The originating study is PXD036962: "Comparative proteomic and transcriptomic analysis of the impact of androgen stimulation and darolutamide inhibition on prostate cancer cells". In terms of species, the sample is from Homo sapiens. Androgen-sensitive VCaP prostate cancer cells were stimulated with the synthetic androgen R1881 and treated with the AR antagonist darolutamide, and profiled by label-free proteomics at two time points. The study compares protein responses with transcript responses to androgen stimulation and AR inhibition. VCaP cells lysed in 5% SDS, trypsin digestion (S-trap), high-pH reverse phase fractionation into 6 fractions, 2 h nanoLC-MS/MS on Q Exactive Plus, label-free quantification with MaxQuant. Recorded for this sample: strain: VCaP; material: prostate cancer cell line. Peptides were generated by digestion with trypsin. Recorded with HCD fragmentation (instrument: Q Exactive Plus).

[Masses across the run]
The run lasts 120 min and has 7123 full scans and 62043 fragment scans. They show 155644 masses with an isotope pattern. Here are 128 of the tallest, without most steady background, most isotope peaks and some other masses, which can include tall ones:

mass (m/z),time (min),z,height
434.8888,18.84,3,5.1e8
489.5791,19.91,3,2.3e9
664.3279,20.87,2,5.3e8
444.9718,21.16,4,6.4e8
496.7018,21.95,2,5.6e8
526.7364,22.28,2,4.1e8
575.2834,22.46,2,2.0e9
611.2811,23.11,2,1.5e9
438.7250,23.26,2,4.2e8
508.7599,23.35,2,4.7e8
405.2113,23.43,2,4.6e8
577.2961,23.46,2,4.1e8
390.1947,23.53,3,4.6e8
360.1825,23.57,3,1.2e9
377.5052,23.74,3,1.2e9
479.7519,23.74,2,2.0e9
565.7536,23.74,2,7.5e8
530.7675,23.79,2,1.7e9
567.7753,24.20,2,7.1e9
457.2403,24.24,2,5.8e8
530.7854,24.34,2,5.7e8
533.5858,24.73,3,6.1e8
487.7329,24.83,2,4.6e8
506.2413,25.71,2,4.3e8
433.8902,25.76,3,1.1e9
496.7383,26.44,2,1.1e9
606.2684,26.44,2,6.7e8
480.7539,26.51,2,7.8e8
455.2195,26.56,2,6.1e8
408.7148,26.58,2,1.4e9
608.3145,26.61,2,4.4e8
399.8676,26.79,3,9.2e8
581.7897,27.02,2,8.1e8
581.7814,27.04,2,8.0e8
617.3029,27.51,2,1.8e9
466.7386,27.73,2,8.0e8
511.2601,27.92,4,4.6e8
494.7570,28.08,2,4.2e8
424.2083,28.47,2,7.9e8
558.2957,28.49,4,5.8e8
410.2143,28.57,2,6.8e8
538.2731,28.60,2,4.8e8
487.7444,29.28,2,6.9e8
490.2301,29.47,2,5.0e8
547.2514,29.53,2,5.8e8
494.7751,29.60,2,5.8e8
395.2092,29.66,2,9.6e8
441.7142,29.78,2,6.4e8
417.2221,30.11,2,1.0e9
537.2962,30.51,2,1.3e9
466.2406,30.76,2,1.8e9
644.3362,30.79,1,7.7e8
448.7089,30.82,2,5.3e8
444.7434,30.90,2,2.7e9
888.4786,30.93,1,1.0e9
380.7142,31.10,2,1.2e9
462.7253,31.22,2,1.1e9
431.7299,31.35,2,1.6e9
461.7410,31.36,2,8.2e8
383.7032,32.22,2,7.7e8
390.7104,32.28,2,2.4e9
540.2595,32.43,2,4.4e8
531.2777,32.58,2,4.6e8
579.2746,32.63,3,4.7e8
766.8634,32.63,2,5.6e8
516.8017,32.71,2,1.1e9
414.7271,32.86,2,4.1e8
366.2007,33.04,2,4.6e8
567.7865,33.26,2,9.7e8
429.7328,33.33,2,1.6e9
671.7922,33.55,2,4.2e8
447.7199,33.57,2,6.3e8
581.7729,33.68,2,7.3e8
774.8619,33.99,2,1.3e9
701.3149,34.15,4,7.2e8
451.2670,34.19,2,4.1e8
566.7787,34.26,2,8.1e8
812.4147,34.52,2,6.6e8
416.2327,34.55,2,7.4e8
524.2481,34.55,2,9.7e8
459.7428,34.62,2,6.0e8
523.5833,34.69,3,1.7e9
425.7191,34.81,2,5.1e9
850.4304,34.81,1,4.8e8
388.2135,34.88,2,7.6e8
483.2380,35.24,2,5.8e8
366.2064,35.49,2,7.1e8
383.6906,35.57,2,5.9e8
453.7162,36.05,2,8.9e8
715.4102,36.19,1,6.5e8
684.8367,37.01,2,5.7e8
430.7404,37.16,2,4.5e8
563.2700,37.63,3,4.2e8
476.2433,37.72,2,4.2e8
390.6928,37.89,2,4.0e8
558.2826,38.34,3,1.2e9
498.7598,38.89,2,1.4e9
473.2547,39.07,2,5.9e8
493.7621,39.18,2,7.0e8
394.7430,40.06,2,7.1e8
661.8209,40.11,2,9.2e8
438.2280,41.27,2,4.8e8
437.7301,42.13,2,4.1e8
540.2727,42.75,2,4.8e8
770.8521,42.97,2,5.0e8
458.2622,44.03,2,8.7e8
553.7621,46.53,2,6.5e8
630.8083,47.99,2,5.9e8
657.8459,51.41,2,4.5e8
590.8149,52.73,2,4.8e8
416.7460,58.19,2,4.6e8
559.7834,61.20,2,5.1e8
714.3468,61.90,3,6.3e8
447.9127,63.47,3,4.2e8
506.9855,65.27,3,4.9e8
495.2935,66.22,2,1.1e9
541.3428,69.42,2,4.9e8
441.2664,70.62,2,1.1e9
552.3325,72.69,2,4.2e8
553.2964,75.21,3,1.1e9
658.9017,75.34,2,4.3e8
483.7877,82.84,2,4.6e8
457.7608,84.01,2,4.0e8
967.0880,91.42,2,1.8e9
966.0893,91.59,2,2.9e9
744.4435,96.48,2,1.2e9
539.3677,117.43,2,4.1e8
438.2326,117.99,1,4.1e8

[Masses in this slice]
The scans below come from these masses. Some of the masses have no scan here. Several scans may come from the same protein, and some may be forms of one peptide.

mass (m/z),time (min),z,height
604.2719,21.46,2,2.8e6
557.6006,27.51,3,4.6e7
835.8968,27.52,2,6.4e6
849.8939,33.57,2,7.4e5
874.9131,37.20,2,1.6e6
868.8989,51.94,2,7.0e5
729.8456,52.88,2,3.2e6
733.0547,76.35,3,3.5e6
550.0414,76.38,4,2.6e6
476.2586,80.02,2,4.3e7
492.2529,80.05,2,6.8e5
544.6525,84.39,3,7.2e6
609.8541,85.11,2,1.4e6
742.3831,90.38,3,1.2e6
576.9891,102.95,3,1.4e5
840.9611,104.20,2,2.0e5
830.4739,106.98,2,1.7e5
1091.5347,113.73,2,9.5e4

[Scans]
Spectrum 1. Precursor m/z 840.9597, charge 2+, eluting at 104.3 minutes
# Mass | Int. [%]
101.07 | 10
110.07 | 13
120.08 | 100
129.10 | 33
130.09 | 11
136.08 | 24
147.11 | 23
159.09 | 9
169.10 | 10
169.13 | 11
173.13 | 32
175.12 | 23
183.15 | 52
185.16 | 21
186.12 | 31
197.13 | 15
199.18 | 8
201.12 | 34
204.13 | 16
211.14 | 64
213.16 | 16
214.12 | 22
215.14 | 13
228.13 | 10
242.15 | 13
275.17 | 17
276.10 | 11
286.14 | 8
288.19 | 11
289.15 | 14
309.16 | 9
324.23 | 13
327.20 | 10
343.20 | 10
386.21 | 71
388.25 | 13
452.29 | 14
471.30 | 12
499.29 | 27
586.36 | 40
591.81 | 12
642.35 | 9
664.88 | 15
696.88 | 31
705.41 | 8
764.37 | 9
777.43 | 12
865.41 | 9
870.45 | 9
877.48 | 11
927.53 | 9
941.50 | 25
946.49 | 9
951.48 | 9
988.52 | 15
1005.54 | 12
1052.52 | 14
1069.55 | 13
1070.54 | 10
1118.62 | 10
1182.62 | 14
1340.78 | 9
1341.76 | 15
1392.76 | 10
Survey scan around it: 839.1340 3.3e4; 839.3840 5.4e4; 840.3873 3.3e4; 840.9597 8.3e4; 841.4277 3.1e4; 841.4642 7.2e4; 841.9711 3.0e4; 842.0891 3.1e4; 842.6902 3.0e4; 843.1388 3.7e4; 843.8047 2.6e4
Likeliest peptide: [Formyl]-LFPLIQAM[Oxidation]HPTLAGK (90%)
Protein: Polyadenylate-binding protein 1 (PABPC1, P11940) (or a close relative)
Fragment ions: {"y1 +K": 147.11, "y2 +G": 204.13, "y3 +A": 275.17, "y4 +L": 388.25, "y6 +PT": 586.36, "y8 +M[Oxidation]H": 870.45, "y9 +A": 941.50, "y10 +Q": 1069.55, "y11 +I": 1182.62, "y11++": 591.81, "y13 +PL": 1392.76, "y13++": 696.88, "b2 +[Formyl]-LF": 289.15, "b3 +P": 386.21, "b4 +L": 499.29, "y1-H2O": 129.10, "y1-NH3": 130.09, "y2-H2O": 186.12, "y5-H2O": 471.30, "y7-H2O": 705.41, "y9-CH4SO": 877.48, "y10-CH4SO": 1005.54, "y10-NH3": 1052.52, "y11-CH4SO": 1118.62, "y13-CH4SO++": 664.88, "int(PL-CO)": 183.15, "int(TL-H2O)": 197.13, "int(PL)": 211.14, "int(TL)": 215.14, "int(IQ)": 242.15, "int(PLI)": 324.23, "int(TLAG)": 343.20, "int(PLIQ)": 452.29, "imm(Q)": 101.07, "imm(H)": 110.07, "imm(F)": 120.08}

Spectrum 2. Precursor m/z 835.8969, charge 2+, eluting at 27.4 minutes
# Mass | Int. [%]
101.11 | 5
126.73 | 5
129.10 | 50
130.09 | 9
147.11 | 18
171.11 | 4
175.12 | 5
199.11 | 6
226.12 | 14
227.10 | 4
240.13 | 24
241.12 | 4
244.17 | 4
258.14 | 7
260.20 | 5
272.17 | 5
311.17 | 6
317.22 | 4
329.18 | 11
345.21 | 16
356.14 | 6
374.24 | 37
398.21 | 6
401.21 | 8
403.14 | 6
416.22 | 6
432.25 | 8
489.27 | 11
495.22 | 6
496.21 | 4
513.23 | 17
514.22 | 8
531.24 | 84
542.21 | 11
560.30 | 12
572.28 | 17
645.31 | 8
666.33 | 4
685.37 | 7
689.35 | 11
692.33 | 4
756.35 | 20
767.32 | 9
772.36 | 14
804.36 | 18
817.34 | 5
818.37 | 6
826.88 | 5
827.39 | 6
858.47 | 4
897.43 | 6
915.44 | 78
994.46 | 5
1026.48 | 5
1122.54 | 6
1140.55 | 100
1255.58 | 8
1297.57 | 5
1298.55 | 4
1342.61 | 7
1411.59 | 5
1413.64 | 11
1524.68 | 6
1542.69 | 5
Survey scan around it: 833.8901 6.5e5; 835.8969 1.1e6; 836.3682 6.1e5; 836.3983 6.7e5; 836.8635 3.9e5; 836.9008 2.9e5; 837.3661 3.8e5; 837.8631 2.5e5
Likeliest peptide: KEASDPQPEEADGGLK (99%)
Protein: F-actin-capping protein subunit alpha-1 (CAPZA1, P52907)
Fragment ions: {"y1 +K": 147.11, "y2 +L": 260.20, "y3 +G": 317.22, "y4 +G": 374.24, "y5 +D": 489.27, "y6 +A": 560.30, "y7 +E": 689.35, "y9 +PE": 915.44, "y11 +PQ": 1140.55, "y12 +D": 1255.58, "y13 +S": 1342.61, "y14 +A": 1413.64, "y15 +E": 1542.69, "b2 +KE": 258.14, "b3 +A": 329.18, "b4 +S": 416.22, "b5 +D": 531.24, "b7 +PQ": 756.35, "b14": 1411.59, "b15 +L": 1524.68, "y1-H2O": 129.10, "y1-NH3": 130.09, "y9-H2O": 897.43, "y10-NH3": 1026.48, "y11-H2O": 1122.54, "b2-H2O": 240.13, "b2-NH3": 241.12, "b3-H2O": 311.17, "b4-H2O": 398.21, "b5-H2O": 513.23, "b5-NH3": 514.22, "a1": 101.11, "precursor-H2O++": 826.88, "int(GL)": 171.11, "int(PE-CO)": 199.11, "int(PQ)": 226.12, "int(PE)": 227.10, "int(PEE)": 356.14, "int(EASD)": 403.14, "int(PEEAD)": 542.21, "precursor-H2O++ isotope": 827.39}

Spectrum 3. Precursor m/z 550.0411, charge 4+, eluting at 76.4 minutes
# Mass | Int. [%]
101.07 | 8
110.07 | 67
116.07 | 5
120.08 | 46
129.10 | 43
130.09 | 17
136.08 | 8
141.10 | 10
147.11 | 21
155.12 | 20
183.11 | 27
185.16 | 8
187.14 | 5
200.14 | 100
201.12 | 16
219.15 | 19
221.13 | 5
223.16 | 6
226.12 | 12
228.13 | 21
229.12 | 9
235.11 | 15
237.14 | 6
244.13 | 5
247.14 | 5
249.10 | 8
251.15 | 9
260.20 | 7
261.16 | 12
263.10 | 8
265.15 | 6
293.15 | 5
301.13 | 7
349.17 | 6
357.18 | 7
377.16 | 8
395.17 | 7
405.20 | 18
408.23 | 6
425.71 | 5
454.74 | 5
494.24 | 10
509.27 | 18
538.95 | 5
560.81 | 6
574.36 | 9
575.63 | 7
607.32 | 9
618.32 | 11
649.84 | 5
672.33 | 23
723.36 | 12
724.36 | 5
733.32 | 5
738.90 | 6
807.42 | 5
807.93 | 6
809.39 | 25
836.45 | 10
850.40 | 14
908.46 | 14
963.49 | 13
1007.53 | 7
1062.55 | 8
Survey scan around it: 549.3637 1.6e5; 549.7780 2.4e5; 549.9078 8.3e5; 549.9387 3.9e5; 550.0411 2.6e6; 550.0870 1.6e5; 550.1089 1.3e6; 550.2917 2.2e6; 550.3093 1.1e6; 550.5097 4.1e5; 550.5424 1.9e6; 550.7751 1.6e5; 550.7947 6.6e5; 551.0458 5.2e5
Likeliest peptide: NLVEQHIQDIVVHYTFNK (99%)
Protein: Dolichyl-diphosphooligosaccharide--protein glycosyltransferase subunit 1 (RPN1, P04843)
Fragment ions: {"y1 +K": 147.11, "y2 +N": 261.16, "y3 +F": 408.23, "y4 +T": 509.27, "y5 +Y": 672.33, "y6 +H": 809.39, "y6++": 405.20, "y7 +V": 908.46, "y7++": 454.74, "y8 +V": 1007.53, "y9++ +I": 560.81, "y12++ +IQD": 738.90, "y13++ +H": 807.42, "b2 +NL": 228.13, "y1-H2O": 129.10, "y1-NH3": 130.09, "y2-NH3": 244.13, "a2": 200.14, "int(VE-CO)": 201.12, "int(VE)": 229.12, "int(VH)": 237.14, "int(HI)": 251.15, "int(HY)": 301.13, "int(VEQ)": 357.18, "int(EQH-H2O)": 377.16, "int(EQH)": 395.17, "int(VEQH)": 494.24, "imm(Q)": 101.07, "imm(H)": 110.07, "imm(F)": 120.08, "imm(Y)": 136.08}

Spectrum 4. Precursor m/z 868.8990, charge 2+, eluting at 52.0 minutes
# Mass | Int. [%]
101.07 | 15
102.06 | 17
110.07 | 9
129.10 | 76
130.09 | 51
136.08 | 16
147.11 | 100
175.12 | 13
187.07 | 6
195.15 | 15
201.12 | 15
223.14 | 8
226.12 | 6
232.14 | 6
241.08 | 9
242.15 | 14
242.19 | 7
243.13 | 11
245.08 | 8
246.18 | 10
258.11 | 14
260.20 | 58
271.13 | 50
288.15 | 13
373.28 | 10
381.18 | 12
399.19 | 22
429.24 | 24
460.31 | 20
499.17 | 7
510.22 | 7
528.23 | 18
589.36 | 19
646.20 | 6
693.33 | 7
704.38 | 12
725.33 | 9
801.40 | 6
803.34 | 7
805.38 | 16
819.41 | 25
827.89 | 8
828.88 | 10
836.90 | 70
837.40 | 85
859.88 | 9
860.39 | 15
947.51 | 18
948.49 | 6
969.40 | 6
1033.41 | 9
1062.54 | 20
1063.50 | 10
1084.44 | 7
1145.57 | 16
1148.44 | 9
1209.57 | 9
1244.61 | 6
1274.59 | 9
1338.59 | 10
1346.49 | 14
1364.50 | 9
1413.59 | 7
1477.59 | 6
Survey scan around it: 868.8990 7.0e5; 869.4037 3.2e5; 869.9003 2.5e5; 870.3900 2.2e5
Likeliest peptide: [Formyl]-ELQEM[Oxidation]DKDDESLIK (85%)
Protein: Rho GDP-dissociation inhibitor 2 (ARHGDIB, P52566)
Fragment ions: {"y1 +K": 147.11, "y2 +I": 260.20, "y3 +L": 373.28, "y4 +S": 460.31, "y5 +E": 589.36, "y6 +D": 704.38, "y7 +D": 819.41, "y8 +K": 947.51, "y9 +D": 1062.54, "y10 +M[Oxidation]": 1209.57, "y11 +E": 1338.59, "b2 +[Formyl]-EL": 271.13, "b3 +Q": 399.19, "b4 +E": 528.23, "b8": 1033.41, "b9 +D": 1148.44, "b11 +ES": 1364.50, "b12 +L": 1477.59, "y1-H2O": 129.10, "y1-NH3": 130.09, "y2-H2O": 242.19, "y7-H2O": 801.40, "y10-CH4SO": 1145.57, "y12-NH3++": 725.33, "b3-H2O": 381.18, "b4-H2O": 510.22, "b9-CH4SO": 1084.44, "b11-H2O": 1346.49, "a2": 243.13, "precursor-CH4SO++": 836.90, "precursor-H2O++": 859.88, "precursor-NH3++": 860.39, "int(SL)": 201.12, "int(LQ)": 242.15, "int(DE)": 245.08, "int(QE)": 258.11, "imm(Q)": 101.07, "imm(E)": 102.06, "precursor-CH4SO++ isotope": 837.40}

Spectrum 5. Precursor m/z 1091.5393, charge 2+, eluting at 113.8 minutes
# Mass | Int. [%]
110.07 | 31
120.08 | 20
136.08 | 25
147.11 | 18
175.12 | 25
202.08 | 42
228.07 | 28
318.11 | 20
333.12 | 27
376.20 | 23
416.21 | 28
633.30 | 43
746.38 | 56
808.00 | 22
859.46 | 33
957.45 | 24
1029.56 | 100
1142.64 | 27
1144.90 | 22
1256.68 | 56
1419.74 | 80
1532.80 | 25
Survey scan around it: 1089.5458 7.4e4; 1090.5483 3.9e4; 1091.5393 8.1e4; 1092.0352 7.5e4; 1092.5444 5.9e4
Likeliest peptide: SNMADMLYNLGLLLQENSR (99%)
Protein: Protein O-mannosyl-transferase TMTC2 (TMTC2, Q8N394)
Fragment ions: {"y1 +R": 175.12, "y3 +NS": 376.20, "y5 +QE": 633.30, "y6 +L": 746.38, "y7 +L": 859.46, "y9 +GL": 1029.56, "y10 +L": 1142.64, "y11 +N": 1256.68, "y12 +Y": 1419.74, "b2 +SN": 202.08, "b3 +M": 333.12, "int(MAD)": 318.11, "imm(Y)": 136.08}

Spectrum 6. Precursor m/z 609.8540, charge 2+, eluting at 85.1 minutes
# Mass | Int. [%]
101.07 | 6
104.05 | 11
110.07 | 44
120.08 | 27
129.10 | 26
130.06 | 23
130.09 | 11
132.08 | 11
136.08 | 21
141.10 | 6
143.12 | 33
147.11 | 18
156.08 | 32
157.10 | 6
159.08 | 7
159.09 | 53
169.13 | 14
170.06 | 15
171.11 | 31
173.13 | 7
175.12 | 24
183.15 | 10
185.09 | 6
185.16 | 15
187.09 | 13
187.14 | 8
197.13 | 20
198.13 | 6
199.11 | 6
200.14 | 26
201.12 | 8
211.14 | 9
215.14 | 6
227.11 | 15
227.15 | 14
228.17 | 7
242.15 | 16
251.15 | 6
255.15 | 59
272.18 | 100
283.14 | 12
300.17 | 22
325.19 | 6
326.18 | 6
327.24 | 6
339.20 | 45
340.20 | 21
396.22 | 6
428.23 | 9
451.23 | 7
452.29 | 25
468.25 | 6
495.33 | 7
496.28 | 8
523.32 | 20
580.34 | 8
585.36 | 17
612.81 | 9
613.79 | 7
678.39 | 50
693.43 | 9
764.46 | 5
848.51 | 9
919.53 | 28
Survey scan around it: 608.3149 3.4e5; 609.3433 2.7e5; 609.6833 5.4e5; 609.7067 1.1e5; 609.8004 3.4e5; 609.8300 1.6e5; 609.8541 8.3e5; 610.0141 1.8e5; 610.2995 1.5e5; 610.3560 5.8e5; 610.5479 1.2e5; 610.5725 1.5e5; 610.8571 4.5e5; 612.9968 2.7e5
Likeliest peptide: WLAGLPLQLAH (99%)
Protein: Testis-expressed protein 10 (TEX10, Q9NXF1)
Fragment ions: {"y1 +H": 156.08, "y2 +A": 227.11, "y3 +L": 340.20, "y4 +Q": 468.25, "y6 +PL": 678.39, "y8 +GL": 848.51, "y9 +A": 919.53, "b2 +WL": 300.17, "b4 +AG": 428.23, "y4-NH3": 451.23, "a2": 272.18, "int(LAG)": 242.15, "int(PLQ)": 339.20, "int(LPLQ)": 452.29, "int(PLQLA)": 523.32, "imm(Q)": 101.07, "imm(H)": 110.07, "imm(W)": 159.09}

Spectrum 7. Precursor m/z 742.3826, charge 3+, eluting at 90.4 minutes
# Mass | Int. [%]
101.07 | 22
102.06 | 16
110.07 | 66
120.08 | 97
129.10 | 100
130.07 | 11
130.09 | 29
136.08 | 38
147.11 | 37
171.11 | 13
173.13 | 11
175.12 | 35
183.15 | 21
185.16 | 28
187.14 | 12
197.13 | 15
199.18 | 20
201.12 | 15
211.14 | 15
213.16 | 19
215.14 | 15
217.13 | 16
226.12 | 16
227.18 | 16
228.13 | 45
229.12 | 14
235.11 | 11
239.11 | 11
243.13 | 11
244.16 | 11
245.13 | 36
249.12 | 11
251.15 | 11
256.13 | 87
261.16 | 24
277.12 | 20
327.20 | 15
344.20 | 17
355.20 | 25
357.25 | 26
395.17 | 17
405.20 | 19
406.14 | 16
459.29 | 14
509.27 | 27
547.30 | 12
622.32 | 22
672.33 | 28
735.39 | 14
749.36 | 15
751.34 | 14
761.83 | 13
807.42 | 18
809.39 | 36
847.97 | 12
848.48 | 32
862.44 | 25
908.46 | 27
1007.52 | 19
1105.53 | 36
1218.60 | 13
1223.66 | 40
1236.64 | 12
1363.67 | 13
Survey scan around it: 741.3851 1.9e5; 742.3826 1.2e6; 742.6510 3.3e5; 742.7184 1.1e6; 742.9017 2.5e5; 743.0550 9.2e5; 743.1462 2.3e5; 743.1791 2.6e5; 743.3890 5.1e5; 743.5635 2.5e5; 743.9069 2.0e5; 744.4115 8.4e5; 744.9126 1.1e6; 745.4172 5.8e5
Against scan 3, this peptide measures about 27.99 Da heavier. Shared peaks include that scan's y2, y4, y5, y6, y6++, y7, y8 and y13++. Shifted by that mass: scan 3's b2 to 256.13.
Likeliest peptide: [Formyl]-NLVEQHIQDIVVHYTFNK (75%)
Protein: Dolichyl-diphosphooligosaccharide--protein glycosyltransferase subunit 1 (RPN1, P04843), if the peptide is right
Fragment ions: {"y1 +K": 147.11, "y2 +N": 261.16, "y4 +TF": 509.27, "y5 +Y": 672.33, "y6 +H": 809.39, "y6++": 405.20, "y7 +V": 908.46, "y8 +V": 1007.52, "y11 +QDI": 1363.67, "y13++ +HI": 807.42, "b2 +[Formyl]-NL": 256.13, "b3 +V": 355.20, "b6 +EQH": 749.36, "b7 +I": 862.44, "b9 +QD": 1105.53, "b10 +I": 1218.60, "y1-H2O": 129.10, "y1-NH3": 130.09, "a2": 228.13, "a3": 327.20, "int(LV-CO)": 185.16, "int(VE-CO)": 201.12, "int(LV)": 213.16, "int(VE)": 229.12, "int(TF)": 249.12, "int(HI)": 251.15, "int(EQH)": 395.17, "imm(Q)": 101.07, "imm(E)": 102.06, "imm(H)": 110.07, "imm(F)": 120.08, "imm(Y)": 136.08}

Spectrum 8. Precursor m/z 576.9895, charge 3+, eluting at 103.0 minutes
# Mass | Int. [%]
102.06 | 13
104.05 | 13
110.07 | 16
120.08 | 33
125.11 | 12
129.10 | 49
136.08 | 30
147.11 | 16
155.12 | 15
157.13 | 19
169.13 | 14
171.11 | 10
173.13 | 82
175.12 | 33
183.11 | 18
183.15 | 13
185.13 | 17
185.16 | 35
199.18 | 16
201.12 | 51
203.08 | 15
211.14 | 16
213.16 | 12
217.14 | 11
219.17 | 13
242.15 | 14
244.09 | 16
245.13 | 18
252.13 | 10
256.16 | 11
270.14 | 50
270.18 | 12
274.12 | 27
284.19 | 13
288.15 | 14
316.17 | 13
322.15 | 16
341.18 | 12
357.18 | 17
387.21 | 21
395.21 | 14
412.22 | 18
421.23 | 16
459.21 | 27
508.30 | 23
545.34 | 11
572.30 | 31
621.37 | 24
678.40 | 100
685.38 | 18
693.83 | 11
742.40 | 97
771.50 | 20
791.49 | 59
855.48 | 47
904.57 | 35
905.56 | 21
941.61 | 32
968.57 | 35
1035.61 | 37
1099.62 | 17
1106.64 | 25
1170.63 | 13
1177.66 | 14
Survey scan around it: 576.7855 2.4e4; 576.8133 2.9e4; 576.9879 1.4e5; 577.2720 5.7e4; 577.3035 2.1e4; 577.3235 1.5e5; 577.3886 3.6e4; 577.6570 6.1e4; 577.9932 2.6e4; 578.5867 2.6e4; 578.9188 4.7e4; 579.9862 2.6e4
Likeliest peptide: LSSSLAAMLIGILHM[Oxidation]R (99%)
Protein: Testis-expressed protein 10 (TEX10, Q9NXF1)
Fragment ions: {"y1 +R": 175.12, "y2 +M[Oxidation]": 322.15, "y3 +H": 459.21, "y4 +L": 572.30, "y5 +I": 685.38, "y6 +G": 742.40, "y7 +I": 855.48, "y8 +L": 968.57, "y9 +M": 1099.62, "y10 +A": 1170.63, "b2 +LS": 201.12, "b3 +S": 288.15, "y3-CH4SO": 395.21, "y4-CH4SO": 508.30, "y6-CH4SO": 678.40, "y7-CH4SO": 791.49, "y8-CH4SO": 904.57, "y9-CH4SO": 1035.61, "b2-H2O": 183.11, "b3-H2O": 270.14, "b4-H2O": 357.18, "a2": 173.13, "int(LAA)": 256.16, "int(AAM)": 274.12, "int(LIG)": 284.19, "int(AML)": 316.17, "int(LAAM)": 387.21, "imm(M)": 104.05, "imm(H)": 110.07}

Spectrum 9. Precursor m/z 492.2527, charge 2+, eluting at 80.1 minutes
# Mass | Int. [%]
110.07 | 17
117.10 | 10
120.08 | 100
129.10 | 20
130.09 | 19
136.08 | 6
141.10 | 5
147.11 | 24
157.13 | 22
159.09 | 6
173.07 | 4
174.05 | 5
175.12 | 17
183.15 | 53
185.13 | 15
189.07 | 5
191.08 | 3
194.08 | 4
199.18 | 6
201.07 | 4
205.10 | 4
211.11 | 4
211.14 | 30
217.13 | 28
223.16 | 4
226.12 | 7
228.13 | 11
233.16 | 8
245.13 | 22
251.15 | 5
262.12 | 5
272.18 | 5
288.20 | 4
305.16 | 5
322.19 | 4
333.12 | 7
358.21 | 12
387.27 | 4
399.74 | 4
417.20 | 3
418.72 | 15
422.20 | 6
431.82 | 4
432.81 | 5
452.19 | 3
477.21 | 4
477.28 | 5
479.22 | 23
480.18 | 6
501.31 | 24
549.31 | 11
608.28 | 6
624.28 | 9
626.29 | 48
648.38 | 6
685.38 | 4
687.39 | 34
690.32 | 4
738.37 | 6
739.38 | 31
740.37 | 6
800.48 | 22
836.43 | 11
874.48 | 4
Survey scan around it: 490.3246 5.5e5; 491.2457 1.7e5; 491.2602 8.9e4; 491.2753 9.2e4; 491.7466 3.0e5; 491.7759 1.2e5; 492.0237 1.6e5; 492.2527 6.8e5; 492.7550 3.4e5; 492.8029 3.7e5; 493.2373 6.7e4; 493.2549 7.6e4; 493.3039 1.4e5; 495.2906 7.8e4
Likeliest peptide: FPLFGGW[Dioxidation]K (90%)
Protein: Dolichyl-diphosphooligosaccharide--protein glycosyltransferase subunit 1 (RPN1, P04843)
Fragment ions: {"y1 +K": 147.11, "y3 +GW[Dioxidation]": 422.20, "y4 +G": 479.22, "y5 +F": 626.29, "y6 +L": 739.38, "y7 +P": 836.43, "y7++": 418.72, "b2 +FP": 245.13, "b3 +L": 358.21, "y1-H2O": 129.10, "y1-NH3": 130.09, "a2": 217.13, "int(PL-CO)": 183.15, "int(FG)": 205.10, "int(PL)": 211.14, "int(FGG)": 262.12, "int(GGW[Dioxidation])": 333.12, "int(PLFGGW[Dioxidation])": 690.32, "imm(F)": 120.08, "imm(W)": 159.09}

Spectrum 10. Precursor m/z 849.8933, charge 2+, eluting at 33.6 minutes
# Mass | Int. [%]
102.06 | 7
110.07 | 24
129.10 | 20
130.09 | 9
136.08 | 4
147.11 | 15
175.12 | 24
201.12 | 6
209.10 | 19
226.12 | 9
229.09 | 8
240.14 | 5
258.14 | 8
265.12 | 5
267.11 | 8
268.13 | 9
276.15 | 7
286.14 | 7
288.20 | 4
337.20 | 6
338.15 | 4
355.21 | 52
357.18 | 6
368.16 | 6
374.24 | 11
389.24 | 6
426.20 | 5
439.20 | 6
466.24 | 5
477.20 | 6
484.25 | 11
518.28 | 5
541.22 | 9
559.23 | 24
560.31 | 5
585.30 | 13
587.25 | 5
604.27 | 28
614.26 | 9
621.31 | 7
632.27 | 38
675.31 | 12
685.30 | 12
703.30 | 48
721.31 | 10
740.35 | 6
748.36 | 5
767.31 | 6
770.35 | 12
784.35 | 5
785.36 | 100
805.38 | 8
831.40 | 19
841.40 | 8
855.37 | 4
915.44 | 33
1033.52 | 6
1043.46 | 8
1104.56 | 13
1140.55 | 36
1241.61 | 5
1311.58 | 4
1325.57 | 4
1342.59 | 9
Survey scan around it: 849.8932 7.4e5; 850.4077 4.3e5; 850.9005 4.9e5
Likeliest peptide: no reliable match

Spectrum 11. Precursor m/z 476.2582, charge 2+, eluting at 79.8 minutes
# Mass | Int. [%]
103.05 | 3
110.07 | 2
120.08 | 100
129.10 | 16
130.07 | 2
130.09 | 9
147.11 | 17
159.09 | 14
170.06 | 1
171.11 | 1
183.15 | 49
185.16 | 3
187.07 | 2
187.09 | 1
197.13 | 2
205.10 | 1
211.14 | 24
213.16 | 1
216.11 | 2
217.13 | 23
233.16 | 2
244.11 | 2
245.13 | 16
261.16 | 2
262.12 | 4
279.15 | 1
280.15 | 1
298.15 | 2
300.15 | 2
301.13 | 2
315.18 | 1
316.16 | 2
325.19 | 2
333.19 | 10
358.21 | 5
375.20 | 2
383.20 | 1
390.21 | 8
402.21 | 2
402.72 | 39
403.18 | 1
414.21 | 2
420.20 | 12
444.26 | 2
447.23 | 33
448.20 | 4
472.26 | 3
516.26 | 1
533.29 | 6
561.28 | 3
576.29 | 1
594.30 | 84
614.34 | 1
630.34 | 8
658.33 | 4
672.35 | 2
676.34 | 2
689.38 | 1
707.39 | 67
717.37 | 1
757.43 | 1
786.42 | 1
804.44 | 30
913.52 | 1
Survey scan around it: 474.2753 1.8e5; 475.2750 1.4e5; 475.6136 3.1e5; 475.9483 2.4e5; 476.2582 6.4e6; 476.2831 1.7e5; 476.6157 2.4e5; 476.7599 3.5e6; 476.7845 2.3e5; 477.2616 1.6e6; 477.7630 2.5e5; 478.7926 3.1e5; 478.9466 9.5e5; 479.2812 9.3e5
Relative to scan 9, this peptide measures about 31.99 Da lighter. The peaks in common include that scan's b2, b3 and y1. Moved by the same mass: scan 9's y3 to 390.21, y4 to 447.23, y5 to 594.30, y6 to 707.39, y7 to 804.44.
Likeliest peptide: FPLFGGWK (99%)
Protein: Dolichyl-diphosphooligosaccharide--protein glycosyltransferase subunit 1 (RPN1, P04843)
Fragment ions: {"y1 +K": 147.11, "y2 +W": 333.19, "y3 +G": 390.21, "y4 +G": 447.23, "y5 +F": 594.30, "y6 +L": 707.39, "y7 +P": 804.44, "y7++": 402.72, "b2 +FP": 245.13, "b3 +L": 358.21, "y1-H2O": 129.10, "y1-NH3": 130.09, "y2-H2O": 315.18, "y2-NH3": 316.16, "a2": 217.13, "int(PL-CO)": 183.15, "int(FG)": 205.10, "int(PL)": 211.14, "int(GW-CO)": 216.11, "int(LF-CO)": 233.16, "int(GW)": 244.11, "int(LF)": 261.16, "int(FGG)": 262.12, "int(GGW)": 301.13, "int(LFGG)": 375.20, "int(FGGW)": 448.20, "int(PLFGG)": 472.26, "int(PLFGGW)": 658.33, "imm(F)": 120.08, "imm(W)": 159.09}

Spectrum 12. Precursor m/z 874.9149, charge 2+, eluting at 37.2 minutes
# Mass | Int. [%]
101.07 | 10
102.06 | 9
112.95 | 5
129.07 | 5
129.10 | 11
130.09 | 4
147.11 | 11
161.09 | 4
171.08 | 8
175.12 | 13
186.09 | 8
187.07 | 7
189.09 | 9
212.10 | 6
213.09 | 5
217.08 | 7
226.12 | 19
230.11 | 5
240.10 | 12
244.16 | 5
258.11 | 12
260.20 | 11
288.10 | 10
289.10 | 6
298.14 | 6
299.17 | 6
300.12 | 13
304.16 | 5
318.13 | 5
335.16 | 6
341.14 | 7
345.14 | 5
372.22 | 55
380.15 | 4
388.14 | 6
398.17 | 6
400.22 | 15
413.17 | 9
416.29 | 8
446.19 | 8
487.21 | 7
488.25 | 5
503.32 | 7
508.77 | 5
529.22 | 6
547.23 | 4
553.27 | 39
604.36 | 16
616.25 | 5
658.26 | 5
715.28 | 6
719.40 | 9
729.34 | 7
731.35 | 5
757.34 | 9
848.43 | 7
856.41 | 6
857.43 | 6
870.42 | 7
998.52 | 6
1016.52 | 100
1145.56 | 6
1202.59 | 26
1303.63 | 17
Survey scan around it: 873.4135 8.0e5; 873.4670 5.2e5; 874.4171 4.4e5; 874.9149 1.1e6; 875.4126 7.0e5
Likeliest peptide: TSEQTGEPAEDTSGVIK (99%)
Protein: tRNA-dihydrouridine(20) synthase [NAD(P)+]-like (DUS2, Q9NX74)
Fragment ions: {"y1 +K": 147.11, "y2 +I": 260.20, "y4 +GV": 416.29, "y5 +S": 503.32, "y6 +T": 604.36, "y7 +D": 719.40, "y8 +E": 848.43, "y10 +PA": 1016.52, "y10++": 508.77, "y11 +E": 1145.56, "y12 +G": 1202.59, "y13 +T": 1303.63, "b2 +TS": 189.09, "b3 +E": 318.13, "b4 +Q": 446.19, "b5 +T": 547.23, "y1-H2O": 129.10, "y1-NH3": 130.09, "y10-H2O": 998.52, "b2-H2O": 171.08, "b3-H2O": 300.12, "b5-H2O": 529.22, "b7-H2O": 715.28, "a2": 161.09, "int(GE)": 187.07, "int(QT-H2O)": 212.10, "int(SE)": 217.08, "int(QT)": 230.11, "int(EQ-H2O)": 240.10, "int(EQ)": 258.11, "int(EPA)": 298.14, "int(SEQ)": 345.14, "int(PAED)": 413.17, "imm(Q)": 101.07, "imm(E)": 102.06}

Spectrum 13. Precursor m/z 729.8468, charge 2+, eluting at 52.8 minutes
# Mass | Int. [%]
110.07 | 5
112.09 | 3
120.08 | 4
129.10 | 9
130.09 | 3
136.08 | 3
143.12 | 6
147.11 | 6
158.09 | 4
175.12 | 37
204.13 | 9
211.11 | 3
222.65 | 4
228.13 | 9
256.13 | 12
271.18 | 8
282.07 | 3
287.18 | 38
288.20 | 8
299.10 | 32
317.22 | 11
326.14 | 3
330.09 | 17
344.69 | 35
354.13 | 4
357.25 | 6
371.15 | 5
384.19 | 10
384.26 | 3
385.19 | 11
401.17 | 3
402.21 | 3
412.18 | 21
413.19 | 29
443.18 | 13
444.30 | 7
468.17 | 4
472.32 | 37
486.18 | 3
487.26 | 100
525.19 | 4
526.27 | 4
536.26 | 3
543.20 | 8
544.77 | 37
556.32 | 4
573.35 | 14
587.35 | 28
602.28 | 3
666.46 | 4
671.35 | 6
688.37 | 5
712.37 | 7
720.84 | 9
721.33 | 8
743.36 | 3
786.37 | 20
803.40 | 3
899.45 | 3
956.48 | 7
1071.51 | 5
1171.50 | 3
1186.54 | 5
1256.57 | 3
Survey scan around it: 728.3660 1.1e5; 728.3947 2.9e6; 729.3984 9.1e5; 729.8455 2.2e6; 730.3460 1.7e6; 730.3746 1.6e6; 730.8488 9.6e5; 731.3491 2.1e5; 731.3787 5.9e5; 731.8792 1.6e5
Likeliest peptide: [Formyl]-NLDDGIDDERLR (85%)
Protein: Polyadenylate-binding protein 1 (PABPC1, P11940) (or a close relative)
Fragment ions: {"y1 +R": 175.12, "y2 +L": 288.20, "y3 +R": 444.30, "y4 +E": 573.35, "y5 +D": 688.37, "y6 +D": 803.40, "y6++": 402.21, "y8++ +GI": 487.26, "y9++ +D": 544.77, "y10++ +D": 602.28, "b2 +[Formyl]-NL": 256.13, "b3 +D": 371.15, "b4 +D": 486.18, "b5 +G": 543.20, "b10": 1171.50, "y1-NH3": 158.09, "y2-NH3": 271.18, "y4-NH3": 556.32, "y5-NH3": 671.35, "y6-NH3": 786.37, "y7-NH3": 899.45, "y8-NH3": 956.48, "y9-NH3": 1071.51, "y9-NH3++": 536.26, "y10-NH3": 1186.54, "b3-NH3": 354.13, "b4-H2O": 468.17, "b5-H2O": 525.19, "a2": 228.13, "precursor-H2O++": 720.84, "precursor-NH3++": 721.33, "int(LDDG)": 401.17, "imm(R-NH3)": 112.09}

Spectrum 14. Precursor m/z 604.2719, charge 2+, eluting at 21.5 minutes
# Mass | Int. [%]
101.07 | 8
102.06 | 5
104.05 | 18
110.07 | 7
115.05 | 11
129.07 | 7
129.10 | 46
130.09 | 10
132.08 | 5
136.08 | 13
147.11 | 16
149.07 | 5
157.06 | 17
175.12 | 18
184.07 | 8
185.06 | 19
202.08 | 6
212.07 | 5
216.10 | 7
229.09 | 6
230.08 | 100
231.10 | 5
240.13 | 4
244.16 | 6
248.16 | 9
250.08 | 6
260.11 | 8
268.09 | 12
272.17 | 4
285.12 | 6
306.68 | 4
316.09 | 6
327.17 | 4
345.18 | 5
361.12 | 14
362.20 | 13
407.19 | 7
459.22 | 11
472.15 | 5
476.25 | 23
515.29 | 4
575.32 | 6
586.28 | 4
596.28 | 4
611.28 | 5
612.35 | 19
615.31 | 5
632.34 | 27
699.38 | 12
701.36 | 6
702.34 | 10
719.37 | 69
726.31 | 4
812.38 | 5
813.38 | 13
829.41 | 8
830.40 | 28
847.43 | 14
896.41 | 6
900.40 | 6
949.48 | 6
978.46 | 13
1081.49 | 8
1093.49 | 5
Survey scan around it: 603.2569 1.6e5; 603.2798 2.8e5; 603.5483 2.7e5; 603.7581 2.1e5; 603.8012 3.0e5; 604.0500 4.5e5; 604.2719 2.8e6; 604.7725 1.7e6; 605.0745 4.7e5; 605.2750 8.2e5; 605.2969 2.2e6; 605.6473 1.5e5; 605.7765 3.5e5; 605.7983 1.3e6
Likeliest peptide: NN[Deamidated]MQSGVNNTK (75%) / N[Deamidated]NMQSGVNNTK (20%)
Positional isomers that this scan does not fully resolve.
Protein: NADH dehydrogenase [ubiquinone] iron-sulfur protein 4, mitochondrial (NDUFS4, O43181)
Fragment ions for the leading candidate: {"y1 +K": 147.11, "y2 +T": 248.16, "y3 +N": 362.20, "y4 +N": 476.25, "y5 +V": 575.32, "y6 +G": 632.34, "y7 +S": 719.37, "y8 +Q": 847.43, "y9 +M": 978.46, "y10 +N[Deamidated]": 1093.49, "b2 +NN[Deamidated]": 230.08, "b3 +M": 361.12, "y1-H2O": 129.10, "y1-NH3": 130.09, "y3-NH3": 345.18, "y4-NH3": 459.22, "y6-NH3": 615.31, "y7-H2O": 701.36, "y7-NH3": 702.34, "y8-H2O": 829.41, "y8-NH3": 830.40, "b2-H2O": 212.07, "b4-NH3": 472.15, "a2": 202.08, "int(QS)": 216.10, "int(NN)": 229.09, "int(MQ)": 260.11, "imm(Q)": 101.07, "imm(M)": 104.05}

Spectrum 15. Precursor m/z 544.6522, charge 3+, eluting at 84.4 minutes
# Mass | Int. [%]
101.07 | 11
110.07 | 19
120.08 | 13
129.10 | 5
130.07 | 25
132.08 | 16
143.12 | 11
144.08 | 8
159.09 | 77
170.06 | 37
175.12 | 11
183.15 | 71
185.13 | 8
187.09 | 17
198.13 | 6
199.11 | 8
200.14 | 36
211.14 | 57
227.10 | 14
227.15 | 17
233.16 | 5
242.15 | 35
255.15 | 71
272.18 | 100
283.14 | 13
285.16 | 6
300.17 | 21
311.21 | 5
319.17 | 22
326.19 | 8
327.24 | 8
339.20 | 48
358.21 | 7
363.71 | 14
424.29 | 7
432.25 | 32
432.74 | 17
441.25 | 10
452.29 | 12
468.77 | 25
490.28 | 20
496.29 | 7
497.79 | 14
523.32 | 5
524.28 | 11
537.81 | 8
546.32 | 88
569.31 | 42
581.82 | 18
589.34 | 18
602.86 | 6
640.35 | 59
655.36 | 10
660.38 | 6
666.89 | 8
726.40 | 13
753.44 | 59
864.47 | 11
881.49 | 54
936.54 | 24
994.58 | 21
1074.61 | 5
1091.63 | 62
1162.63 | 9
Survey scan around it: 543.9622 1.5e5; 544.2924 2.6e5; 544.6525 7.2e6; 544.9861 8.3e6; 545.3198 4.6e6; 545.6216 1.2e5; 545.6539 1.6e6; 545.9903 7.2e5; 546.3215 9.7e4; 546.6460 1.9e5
Relative to scan 6, this peptide measures about 413.24 Da heavier. Recurring here: that scan's b2. Moved by the same mass: that scan's y1 to 569.31 (y5 here), y2 to 640.35 (y6 here), y3 to 753.44 (y7 here), y4 to 881.49 (y8 here), y6 to 1091.63 (y10 here).
Likeliest peptide: WLAGLPLQLAHLGSR (99%)
Protein: Testis-expressed protein 10 (TEX10, Q9NXF1)
Fragment ions: {"y1 +R": 175.12, "y3 +GS": 319.17, "y4 +L": 432.25, "y5 +H": 569.31, "y5++": 285.16, "y6 +A": 640.35, "y7 +L": 753.44, "y8 +Q": 881.49, "y8++": 441.25, "y9 +L": 994.58, "y9++": 497.79, "y10 +P": 1091.63, "y10++": 546.32, "y11++ +L": 602.86, "y13++ +AG": 666.89, "b2 +WL": 300.17, "y8-NH3": 864.47, "y8-NH3++": 432.74, "y10-NH3": 1074.61, "y10-NH3++": 537.81, "a2": 272.18, "int(LA)": 185.13, "int(LQ)": 242.15, "int(PLQ)": 339.20, "int(LPLQ)": 452.29, "int(PLQLA)": 523.32, "int(PLQLAH)": 660.38, "imm(Q)": 101.07, "imm(H)": 110.07, "imm(W)": 159.09}
Probable co-eluting peptide: LPLFPEPLHVFAPR, 3+, precursor 544.98. Ions: b2 211.14, y4 490.28, y5 589.34, y6 726.40, y8 936.54, y10 1162.63

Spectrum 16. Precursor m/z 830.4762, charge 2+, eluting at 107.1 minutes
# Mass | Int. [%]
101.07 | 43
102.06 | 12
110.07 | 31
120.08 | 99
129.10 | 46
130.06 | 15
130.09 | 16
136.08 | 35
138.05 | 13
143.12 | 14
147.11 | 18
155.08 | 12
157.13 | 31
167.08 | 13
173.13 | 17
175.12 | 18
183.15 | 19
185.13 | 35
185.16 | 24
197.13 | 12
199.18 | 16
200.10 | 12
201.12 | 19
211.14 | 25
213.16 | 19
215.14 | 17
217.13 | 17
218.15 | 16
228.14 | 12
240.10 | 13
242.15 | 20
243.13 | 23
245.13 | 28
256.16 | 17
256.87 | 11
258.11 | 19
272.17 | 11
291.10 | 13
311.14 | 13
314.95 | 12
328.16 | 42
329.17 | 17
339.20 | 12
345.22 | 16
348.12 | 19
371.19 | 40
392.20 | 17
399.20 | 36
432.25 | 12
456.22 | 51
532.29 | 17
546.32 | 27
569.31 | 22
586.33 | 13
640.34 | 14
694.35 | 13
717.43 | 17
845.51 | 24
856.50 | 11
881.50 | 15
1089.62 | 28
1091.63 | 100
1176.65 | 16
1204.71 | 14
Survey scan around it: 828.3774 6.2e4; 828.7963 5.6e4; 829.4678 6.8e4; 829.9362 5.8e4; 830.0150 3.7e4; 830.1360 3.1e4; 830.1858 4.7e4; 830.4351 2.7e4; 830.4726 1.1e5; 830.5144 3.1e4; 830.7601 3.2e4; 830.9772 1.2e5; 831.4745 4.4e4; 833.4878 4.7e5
Relative to scan 15, the neutral mass is about 28.00 Da heavier. The peaks in common include scan 15's y1, y4, y8 and y10++. Shifted by that mass: that scan's b2 to 328.16.
Likeliest peptide: [Formyl]-WLAGLPLQLAHLGSR (90%)
Protein: Testis-expressed protein 10 (TEX10, Q9NXF1)
Fragment ions: {"y1 +R": 175.12, "y4 +LGS": 432.25, "y8": 881.50, "y10++ +PL": 546.32, "y11 +L": 1204.71, "b2 +[Formyl]-WL": 328.16, "b3 +A": 399.20, "b4 +G": 456.22, "b5 +L": 569.31, "b10": 1091.63, "y2-NH3": 245.13, "int(LAG)": 242.15, "int(PLQ)": 339.20, "imm(Q)": 101.07, "imm(H)": 110.07}

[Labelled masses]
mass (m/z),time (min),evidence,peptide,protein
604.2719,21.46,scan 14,NN[Deamidated]MQSGVNNTK (site uncertain),NDUFS4
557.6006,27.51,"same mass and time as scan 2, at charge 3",KEASDPQPEEADGGLK,CAPZA1
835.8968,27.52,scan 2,KEASDPQPEEADGGLK,CAPZA1
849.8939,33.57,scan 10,unassigned,-
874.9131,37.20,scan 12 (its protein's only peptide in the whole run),TSEQTGEPAEDTSGVIK,DUS2 (rests on one peptide)
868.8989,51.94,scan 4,[Formyl]-ELQEM[Oxidation]DKDDESLIK,ARHGDIB
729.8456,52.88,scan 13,[Formyl]-NLDDGIDDERLR,PABPC1 (or a close relative)
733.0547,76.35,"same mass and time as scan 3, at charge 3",NLVEQHIQDIVVHYTFNK,RPN1
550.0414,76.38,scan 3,NLVEQHIQDIVVHYTFNK,RPN1
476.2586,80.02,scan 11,FPLFGGWK,RPN1
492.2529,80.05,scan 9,FPLFGGW[Dioxidation]K,RPN1
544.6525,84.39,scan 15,WLAGLPLQLAHLGSR,TEX10
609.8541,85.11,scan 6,WLAGLPLQLAH,TEX10
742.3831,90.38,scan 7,[Formyl]-NLVEQHIQDIVVHYTFNK (uncertain),"RPN1, if the peptide is right"
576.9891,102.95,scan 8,LSSSLAAMLIGILHM[Oxidation]R,TEX10
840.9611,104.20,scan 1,[Formyl]-LFPLIQAM[Oxidation]HPTLAGK,PABPC1 (or a close relative)
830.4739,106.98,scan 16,[Formyl]-WLAGLPLQLAHLGSR,TEX10
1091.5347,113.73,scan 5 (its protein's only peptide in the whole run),SNMADMLYNLGLLLQENSR,TMTC2 (rests on one peptide)

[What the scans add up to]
- Scans 1 and 13: 2 peptides of Polyadenylate-binding protein 1 (PABPC1, P11940). These scans cover residues 300-311 and 566-580 of its 636 residues. Each could also come from a close relative.
- Scans 3, 9 and 11: 2 peptides of Dolichyl-diphosphooligosaccharide--protein glycosyltransferase subunit 1 (RPN1, P04843). These scans cover residues 320-327 and 415-432 of its 607 residues. Scan 7 may belong here too.
- Scans 6, 8, 15 and 16: 3 peptides of Testis-expressed protein 10 (TEX10, Q9NXF1). These scans cover residues 551-565 and 645-660 of its 929 residues.